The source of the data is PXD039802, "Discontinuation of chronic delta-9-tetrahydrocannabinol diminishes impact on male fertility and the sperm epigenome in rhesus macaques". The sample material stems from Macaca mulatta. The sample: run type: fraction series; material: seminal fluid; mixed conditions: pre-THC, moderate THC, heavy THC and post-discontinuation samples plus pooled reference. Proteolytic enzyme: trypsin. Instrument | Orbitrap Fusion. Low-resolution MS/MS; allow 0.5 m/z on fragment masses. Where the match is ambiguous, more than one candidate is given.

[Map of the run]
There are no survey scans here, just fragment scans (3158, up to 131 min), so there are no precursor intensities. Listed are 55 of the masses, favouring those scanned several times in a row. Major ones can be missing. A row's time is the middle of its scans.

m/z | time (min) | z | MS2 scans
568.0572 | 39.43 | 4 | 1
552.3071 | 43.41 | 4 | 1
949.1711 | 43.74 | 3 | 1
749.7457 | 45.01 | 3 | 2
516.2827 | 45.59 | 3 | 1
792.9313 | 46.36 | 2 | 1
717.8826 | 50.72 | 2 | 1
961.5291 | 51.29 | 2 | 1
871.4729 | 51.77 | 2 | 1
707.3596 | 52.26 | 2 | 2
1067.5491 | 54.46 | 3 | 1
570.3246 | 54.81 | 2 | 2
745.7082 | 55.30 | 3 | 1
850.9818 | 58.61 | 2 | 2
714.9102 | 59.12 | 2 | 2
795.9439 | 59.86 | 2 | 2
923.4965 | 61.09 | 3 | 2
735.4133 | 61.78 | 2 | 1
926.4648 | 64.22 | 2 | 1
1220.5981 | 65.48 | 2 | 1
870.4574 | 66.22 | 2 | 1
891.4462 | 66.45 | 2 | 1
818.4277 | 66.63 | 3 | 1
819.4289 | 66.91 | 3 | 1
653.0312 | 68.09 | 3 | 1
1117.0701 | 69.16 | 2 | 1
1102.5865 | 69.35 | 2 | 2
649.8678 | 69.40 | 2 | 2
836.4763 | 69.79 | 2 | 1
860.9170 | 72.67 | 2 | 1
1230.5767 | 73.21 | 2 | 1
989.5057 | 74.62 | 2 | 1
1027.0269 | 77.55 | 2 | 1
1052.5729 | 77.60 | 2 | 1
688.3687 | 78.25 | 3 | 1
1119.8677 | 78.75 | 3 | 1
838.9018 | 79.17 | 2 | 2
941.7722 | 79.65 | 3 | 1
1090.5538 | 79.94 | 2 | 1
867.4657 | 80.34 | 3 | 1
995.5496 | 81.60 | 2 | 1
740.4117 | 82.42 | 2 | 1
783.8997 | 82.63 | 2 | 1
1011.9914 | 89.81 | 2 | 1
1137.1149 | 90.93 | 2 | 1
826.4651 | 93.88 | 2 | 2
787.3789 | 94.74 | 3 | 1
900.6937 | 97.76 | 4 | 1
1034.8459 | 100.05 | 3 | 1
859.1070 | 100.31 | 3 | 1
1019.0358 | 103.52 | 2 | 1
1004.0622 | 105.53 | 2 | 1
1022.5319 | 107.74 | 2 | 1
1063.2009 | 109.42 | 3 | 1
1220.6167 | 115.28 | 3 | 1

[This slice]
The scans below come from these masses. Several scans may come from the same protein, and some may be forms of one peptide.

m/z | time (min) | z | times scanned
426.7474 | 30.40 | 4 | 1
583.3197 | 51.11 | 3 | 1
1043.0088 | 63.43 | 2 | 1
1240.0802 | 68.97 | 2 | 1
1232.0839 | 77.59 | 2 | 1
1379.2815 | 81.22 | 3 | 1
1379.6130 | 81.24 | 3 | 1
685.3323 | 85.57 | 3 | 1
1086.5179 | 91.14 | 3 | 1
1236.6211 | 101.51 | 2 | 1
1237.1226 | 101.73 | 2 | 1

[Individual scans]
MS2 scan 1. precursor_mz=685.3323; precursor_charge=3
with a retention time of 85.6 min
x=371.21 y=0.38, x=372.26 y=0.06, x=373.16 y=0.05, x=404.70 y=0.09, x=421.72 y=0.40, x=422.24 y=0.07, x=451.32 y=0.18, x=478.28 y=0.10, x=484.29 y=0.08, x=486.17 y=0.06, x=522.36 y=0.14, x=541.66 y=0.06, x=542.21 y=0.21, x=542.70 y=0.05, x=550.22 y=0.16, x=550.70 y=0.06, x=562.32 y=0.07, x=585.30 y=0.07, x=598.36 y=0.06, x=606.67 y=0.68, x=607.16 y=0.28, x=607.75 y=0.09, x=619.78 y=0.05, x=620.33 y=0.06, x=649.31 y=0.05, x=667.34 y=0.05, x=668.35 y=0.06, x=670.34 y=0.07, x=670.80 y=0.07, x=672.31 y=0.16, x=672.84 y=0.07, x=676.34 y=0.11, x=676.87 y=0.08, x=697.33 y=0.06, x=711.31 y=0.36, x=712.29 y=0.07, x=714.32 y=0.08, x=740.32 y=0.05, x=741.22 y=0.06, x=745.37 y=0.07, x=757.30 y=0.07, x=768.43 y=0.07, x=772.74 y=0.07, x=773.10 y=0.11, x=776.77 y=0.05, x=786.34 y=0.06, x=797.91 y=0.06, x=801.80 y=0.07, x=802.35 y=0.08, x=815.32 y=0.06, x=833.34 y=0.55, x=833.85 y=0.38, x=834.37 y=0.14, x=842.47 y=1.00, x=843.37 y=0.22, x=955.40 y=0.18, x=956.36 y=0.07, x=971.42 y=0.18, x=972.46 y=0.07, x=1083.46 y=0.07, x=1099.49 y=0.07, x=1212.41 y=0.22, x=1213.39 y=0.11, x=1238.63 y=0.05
Sequence: [TMTpro]-C[Carbamidomethyl]MDPFQEPC[Carbamidomethyl]TLPVR
ID confidence: high, 99%
Other candidates: none found
Assignments: 371.21: y3, 484.29: y4, 585.30: y5, 745.37: y6, 421.72: y7(2+), 971.42: y8, 486.17: y8(2+), 1099.49: y9, 550.22: y9(2+), 672.31: y11(2+), 711.31: b3, 404.70: b4(2+), 955.40: b5, 1083.46: b6, 1212.41: b7, 606.67: b7(2+), 776.77: b10-H2O(2+), 833.34: b11-H2O(2+), 542.21: b6(2+) or y9-NH3(2+), 842.47: y7 or b11(2+), 372.26: y3 isotope, 712.29: b3 isotope, 956.36: b5 isotope, 972.46: y8 isotope, 1213.39: b7 isotope

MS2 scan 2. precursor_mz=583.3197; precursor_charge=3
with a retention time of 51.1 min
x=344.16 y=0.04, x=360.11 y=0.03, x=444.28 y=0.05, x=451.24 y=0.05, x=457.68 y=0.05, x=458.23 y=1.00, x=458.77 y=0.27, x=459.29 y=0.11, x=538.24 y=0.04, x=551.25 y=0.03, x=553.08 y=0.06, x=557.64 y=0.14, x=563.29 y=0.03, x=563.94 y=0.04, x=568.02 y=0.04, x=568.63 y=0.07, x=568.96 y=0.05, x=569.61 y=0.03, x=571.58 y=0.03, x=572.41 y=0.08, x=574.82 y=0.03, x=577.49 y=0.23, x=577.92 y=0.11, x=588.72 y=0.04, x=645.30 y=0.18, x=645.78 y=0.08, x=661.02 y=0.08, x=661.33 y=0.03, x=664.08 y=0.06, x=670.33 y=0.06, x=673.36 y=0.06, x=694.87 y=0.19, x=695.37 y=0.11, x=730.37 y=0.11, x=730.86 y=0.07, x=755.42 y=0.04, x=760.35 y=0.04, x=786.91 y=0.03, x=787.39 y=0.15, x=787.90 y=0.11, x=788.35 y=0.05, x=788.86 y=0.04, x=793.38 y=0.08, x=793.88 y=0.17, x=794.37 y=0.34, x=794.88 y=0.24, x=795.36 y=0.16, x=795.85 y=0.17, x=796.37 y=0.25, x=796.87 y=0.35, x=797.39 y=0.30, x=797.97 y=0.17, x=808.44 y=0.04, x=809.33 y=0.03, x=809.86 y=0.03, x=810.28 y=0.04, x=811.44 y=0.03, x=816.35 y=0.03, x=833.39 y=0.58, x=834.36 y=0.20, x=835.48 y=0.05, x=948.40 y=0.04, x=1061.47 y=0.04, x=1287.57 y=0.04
Sequence: [TMTpro]-RPEIDC[Carbamidomethyl]TLVANR
ID confidence: high, 99%
Other candidates: none found
Assignments: 360.11: y3, 572.41: y5, 673.36: y6, 833.39: y7, 948.40: y8, 1061.47: y9, 1287.57: y11, 458.23: b5(2+), 538.24: b6(2+), 588.72: b7(2+), 645.30: b8(2+), 694.87: b9(2+), 730.37: b10(2+), 787.39: b11(2+), 577.49: prec-H2O(3+), 834.36: y7 isotope

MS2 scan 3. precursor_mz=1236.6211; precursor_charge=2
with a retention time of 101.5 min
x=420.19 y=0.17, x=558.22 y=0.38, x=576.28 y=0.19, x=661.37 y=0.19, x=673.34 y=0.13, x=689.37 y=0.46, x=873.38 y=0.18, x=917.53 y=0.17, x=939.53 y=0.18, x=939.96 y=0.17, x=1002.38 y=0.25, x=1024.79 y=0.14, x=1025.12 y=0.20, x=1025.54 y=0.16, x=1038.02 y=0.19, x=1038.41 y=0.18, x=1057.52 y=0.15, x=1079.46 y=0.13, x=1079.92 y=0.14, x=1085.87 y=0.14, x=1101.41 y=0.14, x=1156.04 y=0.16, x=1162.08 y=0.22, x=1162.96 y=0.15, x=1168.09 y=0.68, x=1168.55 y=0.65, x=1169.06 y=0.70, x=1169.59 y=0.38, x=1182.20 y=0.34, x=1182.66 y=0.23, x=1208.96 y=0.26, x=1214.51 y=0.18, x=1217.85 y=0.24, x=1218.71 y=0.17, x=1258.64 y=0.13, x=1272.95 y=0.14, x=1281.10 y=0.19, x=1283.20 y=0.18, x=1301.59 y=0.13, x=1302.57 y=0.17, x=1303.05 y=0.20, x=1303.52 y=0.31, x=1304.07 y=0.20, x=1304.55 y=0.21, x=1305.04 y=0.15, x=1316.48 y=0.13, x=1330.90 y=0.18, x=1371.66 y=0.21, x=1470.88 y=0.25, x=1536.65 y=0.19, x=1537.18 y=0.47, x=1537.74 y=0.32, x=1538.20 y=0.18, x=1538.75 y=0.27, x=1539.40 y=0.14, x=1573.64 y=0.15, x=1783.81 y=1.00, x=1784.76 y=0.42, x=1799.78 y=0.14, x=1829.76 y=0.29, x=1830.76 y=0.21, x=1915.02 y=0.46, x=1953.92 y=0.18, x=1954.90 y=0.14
Sequence: [TMTpro]-DVGLPLC[Carbamidomethyl]QALVEAEDGNPDR
ID confidence: high, 99%
Other candidates: none found
Assignments: 558.22: y5, 673.34: y6, 873.38: y8, 1002.38: y9, 1101.41: y10, 1214.51: y11, 1573.64: y14, 1783.81: y16, 1953.92: y18, 420.19: b1, 576.28: b3, 689.37: b4, 1258.64: b9, 1371.66: b10, 1470.88: b11, 1799.78: b14, 1915.02: b15, 939.96: y17-H2O(2+), 661.37: a4, 1784.76: y16 isotope, 1954.90: y18 isotope

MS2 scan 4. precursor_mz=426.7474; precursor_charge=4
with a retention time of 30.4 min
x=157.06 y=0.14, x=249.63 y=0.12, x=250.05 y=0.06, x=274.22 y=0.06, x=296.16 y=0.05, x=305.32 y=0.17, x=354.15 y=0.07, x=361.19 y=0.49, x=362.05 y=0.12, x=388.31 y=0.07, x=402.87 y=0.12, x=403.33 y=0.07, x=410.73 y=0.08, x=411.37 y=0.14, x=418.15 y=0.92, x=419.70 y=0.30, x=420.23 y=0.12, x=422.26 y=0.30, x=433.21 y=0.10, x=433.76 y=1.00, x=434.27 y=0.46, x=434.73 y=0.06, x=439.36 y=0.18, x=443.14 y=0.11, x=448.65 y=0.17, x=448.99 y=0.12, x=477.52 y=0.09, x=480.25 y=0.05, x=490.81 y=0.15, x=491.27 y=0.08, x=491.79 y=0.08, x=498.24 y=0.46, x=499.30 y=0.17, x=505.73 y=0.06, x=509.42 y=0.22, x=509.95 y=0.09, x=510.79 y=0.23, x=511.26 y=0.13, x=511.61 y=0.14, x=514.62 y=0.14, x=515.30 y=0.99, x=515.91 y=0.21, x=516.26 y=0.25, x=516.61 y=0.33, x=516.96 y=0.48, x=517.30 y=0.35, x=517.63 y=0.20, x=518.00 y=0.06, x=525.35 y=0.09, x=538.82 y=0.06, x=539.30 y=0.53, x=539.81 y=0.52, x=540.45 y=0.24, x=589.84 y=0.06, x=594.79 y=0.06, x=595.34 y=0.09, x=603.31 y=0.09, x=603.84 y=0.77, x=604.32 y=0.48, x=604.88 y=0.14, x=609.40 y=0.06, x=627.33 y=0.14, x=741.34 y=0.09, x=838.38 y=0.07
Sequence: [TMTpro]-EK[TMTpro]PNEHSVR
ID confidence: high, 99%
Other candidates: none found
Assignments: 274.22: y2, 361.19: y3, 498.24: y4, 249.63: y4(2+), 627.33: y5, 741.34: y6, 838.38: y7, 419.70: y7(2+), 434.27: b1, 433.76: b2(2+), 539.30: b4(2+), 603.84: b5(2+), 510.79: b8(3+), 157.06: y1-H2O, 480.25: y4-H2O, 594.79: b5-H2O(2+), 422.26: prec-H2O(4+), 362.05: y3 isotope, 499.30: y4 isotope

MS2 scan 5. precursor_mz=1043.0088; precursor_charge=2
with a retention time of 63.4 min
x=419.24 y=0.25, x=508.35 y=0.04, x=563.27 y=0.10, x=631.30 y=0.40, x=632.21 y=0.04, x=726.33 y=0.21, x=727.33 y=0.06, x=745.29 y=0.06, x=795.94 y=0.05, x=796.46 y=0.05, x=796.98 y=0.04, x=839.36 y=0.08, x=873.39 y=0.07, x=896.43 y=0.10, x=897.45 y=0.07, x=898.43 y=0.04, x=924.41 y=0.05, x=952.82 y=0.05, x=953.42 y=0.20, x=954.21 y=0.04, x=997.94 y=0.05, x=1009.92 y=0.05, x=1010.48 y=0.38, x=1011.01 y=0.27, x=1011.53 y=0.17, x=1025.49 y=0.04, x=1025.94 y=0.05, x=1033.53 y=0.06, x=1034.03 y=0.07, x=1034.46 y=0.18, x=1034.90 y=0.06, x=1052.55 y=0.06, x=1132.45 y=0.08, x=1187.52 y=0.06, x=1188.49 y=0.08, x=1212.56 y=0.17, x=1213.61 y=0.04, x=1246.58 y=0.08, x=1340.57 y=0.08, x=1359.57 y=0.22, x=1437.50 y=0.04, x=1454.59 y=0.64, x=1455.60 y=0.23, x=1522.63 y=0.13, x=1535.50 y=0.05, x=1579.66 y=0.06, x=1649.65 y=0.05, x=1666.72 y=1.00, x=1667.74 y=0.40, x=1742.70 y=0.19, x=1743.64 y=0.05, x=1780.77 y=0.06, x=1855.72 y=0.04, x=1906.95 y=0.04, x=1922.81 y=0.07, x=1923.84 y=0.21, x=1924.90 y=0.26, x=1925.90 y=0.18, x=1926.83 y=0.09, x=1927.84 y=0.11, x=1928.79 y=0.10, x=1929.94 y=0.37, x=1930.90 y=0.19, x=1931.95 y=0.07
Sequence: [TMTpro]-NPDNQC[Carbamidomethyl]VNIYGYPAR
ID confidence: high, 99%
Other candidates: none found
Assignments: 563.27: y5, 726.33: y6, 839.36: y7, 953.42: y8, 1052.55: y9, 1212.56: y10, 1340.57: y11, 1454.59: y12, 1666.72: y14, 419.24: b1, 631.30: b3, 745.29: b4, 873.39: b5, 1033.53: b6, 1132.45: b7, 1246.58: b8, 1359.57: b9, 1522.63: b10, 1579.66: b11, 1742.70: b12, 1649.65: y14-NH3, 1034.03: prec-H2O(2+), 632.21: b3 isotope, 1213.61: y10 isotope, 1455.60: y12 isotope, 1667.74: y14 isotope, 1743.64: b12 isotope

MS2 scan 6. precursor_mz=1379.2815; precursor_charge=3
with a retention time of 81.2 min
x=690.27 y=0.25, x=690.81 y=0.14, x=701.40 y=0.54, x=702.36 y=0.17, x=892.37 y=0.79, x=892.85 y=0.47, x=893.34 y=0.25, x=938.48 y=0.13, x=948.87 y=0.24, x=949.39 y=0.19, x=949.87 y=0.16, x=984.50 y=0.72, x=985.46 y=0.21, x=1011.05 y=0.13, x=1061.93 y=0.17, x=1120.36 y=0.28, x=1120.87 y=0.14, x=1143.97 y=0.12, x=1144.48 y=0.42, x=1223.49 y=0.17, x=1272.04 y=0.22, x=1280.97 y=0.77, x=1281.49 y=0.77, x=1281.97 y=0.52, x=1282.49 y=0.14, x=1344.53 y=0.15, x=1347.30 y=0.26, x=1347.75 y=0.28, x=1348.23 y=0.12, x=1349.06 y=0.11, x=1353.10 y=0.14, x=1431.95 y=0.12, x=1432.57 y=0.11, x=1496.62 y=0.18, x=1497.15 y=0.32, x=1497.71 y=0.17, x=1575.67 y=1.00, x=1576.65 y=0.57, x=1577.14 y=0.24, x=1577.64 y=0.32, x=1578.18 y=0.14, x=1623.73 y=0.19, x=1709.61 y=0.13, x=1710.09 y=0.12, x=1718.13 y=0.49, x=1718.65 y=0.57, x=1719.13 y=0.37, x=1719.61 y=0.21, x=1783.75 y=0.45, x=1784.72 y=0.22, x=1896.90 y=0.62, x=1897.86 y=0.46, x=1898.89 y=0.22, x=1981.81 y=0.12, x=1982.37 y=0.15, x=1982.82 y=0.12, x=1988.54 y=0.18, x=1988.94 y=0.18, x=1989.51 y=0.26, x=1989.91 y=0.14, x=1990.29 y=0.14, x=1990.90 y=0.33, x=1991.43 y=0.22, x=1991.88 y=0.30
Sequence: [TMTpro]-GFLC[Carbamidomethyl]RPTQDEC[Carbamidomethyl]DLPEYC[Carbamidomethyl]DGSSAEC[Carbamidomethyl]PADSYK[TMTpro]
ID confidence: fairly high, 90%
Other candidates: none found
Assignments: 701.40: y3, 984.50: y6, 1144.48: y7, 1344.53: y9, 1575.67: y12, 1120.36: y17(2+), 938.48: b5, 690.27: b9(2+), 1783.75: b12, 892.37: b12(2+), 1896.90: b13, 948.87: b13(2+), 1061.93: b15(2+), 1143.97: b16(2+), 1223.49: b17(2+), 1281.49: b18(2+), 1353.10: b20(2+), 1431.95: b22(2+), 1496.62: b23(2+), 1577.14: b24(2+), 1718.65: b27(2+), 1272.04: b18-H2O(2+), 702.36: y3 isotope, 985.46: y6 isotope, 1784.72: b12 isotope, 1897.86: b13 isotope

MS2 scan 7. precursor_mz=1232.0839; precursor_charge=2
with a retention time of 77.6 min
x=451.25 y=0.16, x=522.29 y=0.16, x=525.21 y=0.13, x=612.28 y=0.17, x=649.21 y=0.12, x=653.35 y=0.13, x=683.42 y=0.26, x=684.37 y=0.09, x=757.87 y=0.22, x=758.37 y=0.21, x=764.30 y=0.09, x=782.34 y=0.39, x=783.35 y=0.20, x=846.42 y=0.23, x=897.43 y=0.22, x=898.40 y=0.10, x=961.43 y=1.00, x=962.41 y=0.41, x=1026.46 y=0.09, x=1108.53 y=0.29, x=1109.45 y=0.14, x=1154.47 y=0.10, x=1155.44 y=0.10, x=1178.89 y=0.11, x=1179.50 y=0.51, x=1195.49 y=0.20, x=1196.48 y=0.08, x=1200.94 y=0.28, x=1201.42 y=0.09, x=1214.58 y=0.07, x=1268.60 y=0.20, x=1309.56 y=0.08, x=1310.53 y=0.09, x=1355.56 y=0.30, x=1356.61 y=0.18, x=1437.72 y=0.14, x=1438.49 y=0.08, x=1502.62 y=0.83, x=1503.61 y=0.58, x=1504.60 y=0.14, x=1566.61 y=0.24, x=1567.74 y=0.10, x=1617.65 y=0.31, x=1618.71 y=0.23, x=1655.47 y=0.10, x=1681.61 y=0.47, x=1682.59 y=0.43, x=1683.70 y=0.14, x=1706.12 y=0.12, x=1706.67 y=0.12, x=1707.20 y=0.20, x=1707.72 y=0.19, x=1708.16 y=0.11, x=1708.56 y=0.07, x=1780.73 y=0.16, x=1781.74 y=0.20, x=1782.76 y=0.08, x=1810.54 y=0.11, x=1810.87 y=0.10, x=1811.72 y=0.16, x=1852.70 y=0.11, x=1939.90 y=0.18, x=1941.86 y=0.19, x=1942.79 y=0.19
Sequence: [TMTpro]-GYSAYDFSNQEDEMAK[TMTpro]
ID confidence: high, 99%
Other candidates: none found
Assignments: 451.25: y1, 522.29: y2, 653.35: y3, 782.34: y4, 897.43: y5, 1026.46: y6, 1154.47: y7, 1268.60: y8, 1355.56: y9, 1502.62: y10, 1617.65: y11, 1780.73: y12, 525.21: b2, 612.28: b3, 683.42: b4, 846.42: b5, 961.43: b6, 1108.53: b7, 1195.49: b8, 1309.56: b9, 1437.72: b10, 1566.61: b11, 1681.61: b12, 1941.86: b14, 764.30: y4-H2O, 684.37: b4 isotope, 783.35: y4 isotope, 898.40: y5 isotope, 962.41: b6 isotope, 1109.45: b7 isotope, 1155.44: y7 isotope, 1196.48: b8 isotope, 1356.61: y9 isotope, 1503.61: y10 isotope, 1567.74: b11 isotope, 1618.71: y11 isotope, 1682.59: b12 isotope, 1781.74: y12 isotope, 1942.79: b14 isotope

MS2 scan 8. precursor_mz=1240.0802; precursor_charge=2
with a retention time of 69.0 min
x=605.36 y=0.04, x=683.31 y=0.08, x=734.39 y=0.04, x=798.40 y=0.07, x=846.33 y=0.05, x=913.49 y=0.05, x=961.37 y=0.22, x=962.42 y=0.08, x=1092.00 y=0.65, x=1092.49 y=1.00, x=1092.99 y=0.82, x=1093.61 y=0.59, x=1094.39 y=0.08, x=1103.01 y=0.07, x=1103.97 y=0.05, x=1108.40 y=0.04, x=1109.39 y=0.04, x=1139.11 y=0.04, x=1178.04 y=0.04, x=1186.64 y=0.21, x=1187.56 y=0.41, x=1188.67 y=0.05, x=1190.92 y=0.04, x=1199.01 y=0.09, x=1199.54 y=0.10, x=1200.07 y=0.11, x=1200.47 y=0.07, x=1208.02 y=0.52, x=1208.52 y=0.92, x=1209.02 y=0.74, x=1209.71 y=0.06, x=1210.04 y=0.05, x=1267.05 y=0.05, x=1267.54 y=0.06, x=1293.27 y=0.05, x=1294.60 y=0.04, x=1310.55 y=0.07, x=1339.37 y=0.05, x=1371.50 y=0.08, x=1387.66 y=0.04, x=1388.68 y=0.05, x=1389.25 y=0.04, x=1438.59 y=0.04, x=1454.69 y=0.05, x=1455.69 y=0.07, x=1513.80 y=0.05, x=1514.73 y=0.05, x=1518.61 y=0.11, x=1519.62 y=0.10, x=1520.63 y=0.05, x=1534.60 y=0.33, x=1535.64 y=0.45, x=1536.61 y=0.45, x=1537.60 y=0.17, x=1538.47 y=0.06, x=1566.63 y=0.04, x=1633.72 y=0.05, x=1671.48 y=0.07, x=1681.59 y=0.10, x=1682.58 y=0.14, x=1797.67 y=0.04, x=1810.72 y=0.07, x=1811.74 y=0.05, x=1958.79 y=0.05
Compared with scan 7, this peptide measures about 15.99 Da heavier. The peaks in common include scan 7's b4, b5, b6, b7, b11 and b12. Shifted by that mass: scan 7's y4 to 798.40, y5 to 913.49, y9 to 1371.50, y10 to 1518.61, y11 to 1633.72.
Sequence: [TMTpro]-GYSAYDFSNQEDEM[Oxidation]AK[TMTpro]
ID confidence: fairly high, 90%
Other candidates: none found
Assignments: 798.40: y4, 913.49: y5, 1371.50: y9, 1518.61: y10, 1633.72: y11, 683.31: b4, 846.33: b5, 961.37: b6, 1108.40: b7, 1566.63: b11, 1681.59: b12, 1810.72: b13, 1267.54: y8-NH3, 962.42: b6 isotope, 1519.62: y10 isotope, 1811.74: b13 isotope

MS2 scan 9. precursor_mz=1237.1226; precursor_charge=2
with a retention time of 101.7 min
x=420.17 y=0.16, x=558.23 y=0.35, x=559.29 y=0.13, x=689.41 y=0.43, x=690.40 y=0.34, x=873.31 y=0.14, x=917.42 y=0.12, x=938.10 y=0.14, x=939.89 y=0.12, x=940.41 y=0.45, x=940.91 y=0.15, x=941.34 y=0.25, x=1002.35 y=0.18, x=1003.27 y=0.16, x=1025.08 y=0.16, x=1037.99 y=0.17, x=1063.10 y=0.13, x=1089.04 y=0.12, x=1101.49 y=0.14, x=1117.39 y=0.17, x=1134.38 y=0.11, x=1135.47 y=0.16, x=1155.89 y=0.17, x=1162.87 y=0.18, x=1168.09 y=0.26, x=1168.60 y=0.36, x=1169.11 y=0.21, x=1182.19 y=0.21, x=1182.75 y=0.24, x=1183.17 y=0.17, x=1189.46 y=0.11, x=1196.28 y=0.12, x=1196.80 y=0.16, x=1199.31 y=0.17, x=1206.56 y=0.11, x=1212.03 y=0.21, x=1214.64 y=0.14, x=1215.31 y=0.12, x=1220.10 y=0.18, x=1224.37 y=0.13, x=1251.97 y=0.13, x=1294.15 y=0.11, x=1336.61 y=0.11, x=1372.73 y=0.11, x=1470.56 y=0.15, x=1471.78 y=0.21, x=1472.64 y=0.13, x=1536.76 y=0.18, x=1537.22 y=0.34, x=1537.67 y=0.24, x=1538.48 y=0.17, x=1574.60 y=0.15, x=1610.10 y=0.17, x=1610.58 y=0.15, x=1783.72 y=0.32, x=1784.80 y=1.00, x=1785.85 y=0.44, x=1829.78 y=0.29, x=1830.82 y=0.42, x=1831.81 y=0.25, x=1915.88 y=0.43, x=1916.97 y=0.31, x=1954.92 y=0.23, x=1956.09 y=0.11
Against scan 3, this peptide measures about 1.00 Da heavier. Recurring here: scan 3's b1, b4, y5, y8, y9, y10 and y11.
Sequence: [TMTpro]-DVGLPLC[Carbamidomethyl]Q[Deamidated]ALVEAEDGNPDR
ID confidence: medium, 80%
Other candidates: none found
Assignments: 558.23: y5, 873.31: y8, 1002.35: y9, 1101.49: y10, 1214.64: y11, 1574.60: y14, 1784.80: y16, 1954.92: y18, 420.17: b1, 689.41: b4, 1372.73: b10, 1471.78: b11, 1915.88: b15, 940.41: y17-H2O(2+), 559.29: y5 isotope, 1472.64: b11 isotope, 1785.85: y16 isotope, 1916.97: b15 isotope, 1956.09: y18 isotope

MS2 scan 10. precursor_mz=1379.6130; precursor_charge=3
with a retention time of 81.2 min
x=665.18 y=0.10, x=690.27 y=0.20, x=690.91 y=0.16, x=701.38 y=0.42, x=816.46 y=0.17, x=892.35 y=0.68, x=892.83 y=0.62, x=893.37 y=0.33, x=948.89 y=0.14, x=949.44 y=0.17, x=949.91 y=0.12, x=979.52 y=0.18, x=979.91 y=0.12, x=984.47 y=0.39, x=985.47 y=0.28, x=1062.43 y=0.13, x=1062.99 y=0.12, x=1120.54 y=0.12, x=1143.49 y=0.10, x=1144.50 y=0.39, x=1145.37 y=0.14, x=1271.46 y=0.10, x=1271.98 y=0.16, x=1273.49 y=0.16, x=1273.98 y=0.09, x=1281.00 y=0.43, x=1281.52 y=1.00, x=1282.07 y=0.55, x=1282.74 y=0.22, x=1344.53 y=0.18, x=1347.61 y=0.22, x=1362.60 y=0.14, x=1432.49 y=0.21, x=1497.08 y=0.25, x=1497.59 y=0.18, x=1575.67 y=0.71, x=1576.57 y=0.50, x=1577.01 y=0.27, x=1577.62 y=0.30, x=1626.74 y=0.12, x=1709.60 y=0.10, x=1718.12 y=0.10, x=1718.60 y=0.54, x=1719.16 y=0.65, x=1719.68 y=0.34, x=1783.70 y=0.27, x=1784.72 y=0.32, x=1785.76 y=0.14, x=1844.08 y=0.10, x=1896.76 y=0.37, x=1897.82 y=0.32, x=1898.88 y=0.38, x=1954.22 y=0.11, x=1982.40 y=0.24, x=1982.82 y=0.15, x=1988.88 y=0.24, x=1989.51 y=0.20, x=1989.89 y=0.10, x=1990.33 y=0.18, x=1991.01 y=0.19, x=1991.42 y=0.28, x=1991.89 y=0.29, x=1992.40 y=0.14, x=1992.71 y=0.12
Sequence: [TMTpro]-GFLC[Carbamidomethyl]RPTQDEC[Carbamidomethyl]DLPEYC[Carbamidomethyl]DGSSAEC[Carbamidomethyl]PADSYK[TMTpro] selected as M+1
ID confidence: low, 60%
Other candidates: [TMTpro]-GFLC[Carbamidomethyl]RPTQ[Deamidated]DEC[Carbamidomethyl]DLPEYC[Carbamidomethyl]DGSSAEC[Carbamidomethyl]PADSYK[TMTpro], very low, 25%
The 1 Da shift has two readings: isotope or deamidation.
Assignments (first sequence): 701.38: y3, 816.46: y4, 984.47: y6, 1144.50: y7, 1273.49: y8, 1344.53: y9, 1575.67: y12, 1120.54: y17(2+), 690.27: b9(2+), 1783.70: b12, 892.35: b12(2+), 1896.76: b13, 949.44: b13(2+), 1062.43: b15(2+), 1143.49: b16(2+), 1281.52: b18(2+), 1432.49: b22(2+), 1497.08: b23(2+), 1577.01: b24(2+), 1718.60: b27(2+), 1062.99: y16-H2O(2+), 1362.60: b9-NH3, 1271.98: b18-H2O(2+), 985.47: y6 isotope, 1145.37: y7 isotope, 1784.72: b12 isotope, 1897.82: b13 isotope

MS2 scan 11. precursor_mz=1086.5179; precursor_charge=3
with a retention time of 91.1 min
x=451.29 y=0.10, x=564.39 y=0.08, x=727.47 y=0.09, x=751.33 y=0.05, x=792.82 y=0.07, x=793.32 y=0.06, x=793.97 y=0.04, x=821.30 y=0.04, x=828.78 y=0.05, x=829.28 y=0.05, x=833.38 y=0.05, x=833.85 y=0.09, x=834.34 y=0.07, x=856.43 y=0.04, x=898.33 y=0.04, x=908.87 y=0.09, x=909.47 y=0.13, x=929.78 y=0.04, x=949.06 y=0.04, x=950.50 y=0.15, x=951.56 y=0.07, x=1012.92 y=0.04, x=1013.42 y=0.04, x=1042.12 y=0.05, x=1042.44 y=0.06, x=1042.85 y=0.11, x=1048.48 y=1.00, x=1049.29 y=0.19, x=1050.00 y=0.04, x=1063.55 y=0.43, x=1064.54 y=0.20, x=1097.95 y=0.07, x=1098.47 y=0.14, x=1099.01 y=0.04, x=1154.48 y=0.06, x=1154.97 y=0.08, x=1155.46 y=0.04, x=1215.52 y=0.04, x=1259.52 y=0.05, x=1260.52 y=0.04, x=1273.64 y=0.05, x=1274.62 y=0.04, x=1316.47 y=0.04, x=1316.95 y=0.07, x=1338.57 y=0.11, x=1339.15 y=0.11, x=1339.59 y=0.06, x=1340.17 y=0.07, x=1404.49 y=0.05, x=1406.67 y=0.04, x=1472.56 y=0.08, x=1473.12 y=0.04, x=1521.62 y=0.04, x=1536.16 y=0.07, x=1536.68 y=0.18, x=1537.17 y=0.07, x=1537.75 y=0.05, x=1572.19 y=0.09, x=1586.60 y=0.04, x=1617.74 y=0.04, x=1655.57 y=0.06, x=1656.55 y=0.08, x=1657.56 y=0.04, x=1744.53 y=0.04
Sequence: [TMTpro]-LAC[Carbamidomethyl]TAELPNSC[Carbamidomethyl]NTDFDC[Carbamidomethyl]QEYLK[TMTpro]
ID confidence: high, 99%
Other candidates: none found
Assignments: 451.29: y1, 564.39: y2, 727.47: y3, 856.43: y4, 1259.52: y7, 1406.67: y8, 949.06: y12(2+), 1098.47: y15(2+), 1154.48: y16(2+), 821.30: b5, 950.50: b6, 1063.55: b7, 1617.74: b12-H2O, 1048.48: b16-H2O(2+), 1338.57: b20-H2O(2+), 951.56: b6 isotope, 1064.54: b7 isotope, 1260.52: y7 isotope

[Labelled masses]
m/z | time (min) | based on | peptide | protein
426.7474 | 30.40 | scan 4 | [TMTpro]-EK[TMTpro]PNEHSVR | PXYLP1
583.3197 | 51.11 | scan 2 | [TMTpro]-RPEIDC[Carbamidomethyl]TLVANR | PXYLP1
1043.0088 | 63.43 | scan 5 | [TMTpro]-NPDNQC[Carbamidomethyl]VNIYGYPAR | ADAM1
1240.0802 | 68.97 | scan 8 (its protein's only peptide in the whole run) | [TMTpro]-GYSAYDFSNQEDEM[Oxidation]AK[TMTpro] | CTSO (rests on one peptide)
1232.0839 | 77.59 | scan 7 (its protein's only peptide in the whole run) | [TMTpro]-GYSAYDFSNQEDEMAK[TMTpro] | CTSO (rests on one peptide)
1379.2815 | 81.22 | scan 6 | [TMTpro]-GFLC[Carbamidomethyl]RPTQDEC[Carbamidomethyl]DLPEYC[Carbamidomethyl]DGSSAEC[Carbamidomethyl]PADSYK[TMTpro] | ADAM1
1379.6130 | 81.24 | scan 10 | [TMTpro]-GFLC[Carbamidomethyl]RPTQDEC[Carbamidomethyl]DLPEYC[Carbamidomethyl]DGSSAEC[Carbamidomethyl]PADSYK[TMTpro] selected as M+1 (uncertain) | ADAM1
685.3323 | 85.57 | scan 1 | [TMTpro]-C[Carbamidomethyl]MDPFQEPC[Carbamidomethyl]TLPVR | Putative protease inhibitor WAP8 (F7HTE2)
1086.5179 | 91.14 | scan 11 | [TMTpro]-LAC[Carbamidomethyl]TAELPNSC[Carbamidomethyl]NTDFDC[Carbamidomethyl]QEYLK[TMTpro] | Putative protease inhibitor WAP8 (F7HTE2)
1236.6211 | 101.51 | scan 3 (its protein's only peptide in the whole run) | [TMTpro]-DVGLPLC[Carbamidomethyl]QALVEAEDGNPDR | TTC38 (rests on one peptide)
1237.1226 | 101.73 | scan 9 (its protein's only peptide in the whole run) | [TMTpro]-DVGLPLC[Carbamidomethyl]Q[Deamidated]ALVEAEDGNPDR (uncertain) | TTC38, if the peptide is right (rests on one peptide)

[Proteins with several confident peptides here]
- Scans 1 and 11: 2 peptides of Putative protease inhibitor WAP8 (EGK_02358, F7HTE2). These scans cover residues 55-76 and 86-99 of its 243 residues.
- Scans 2 and 4: 2 peptides of 2-phosphoxylose phosphatase 1 (PXYLP1, F7CAT8). These scans cover residues 111-122 and 412-420 of its 480 residues.
- Scans 5, 6 and 10: 2 peptides of A disintegrin and metalloproteinase domain 1 (ADAM1, A0A5F7ZHF0). These scans cover residues 496-525 and 544-558 of its 911 residues.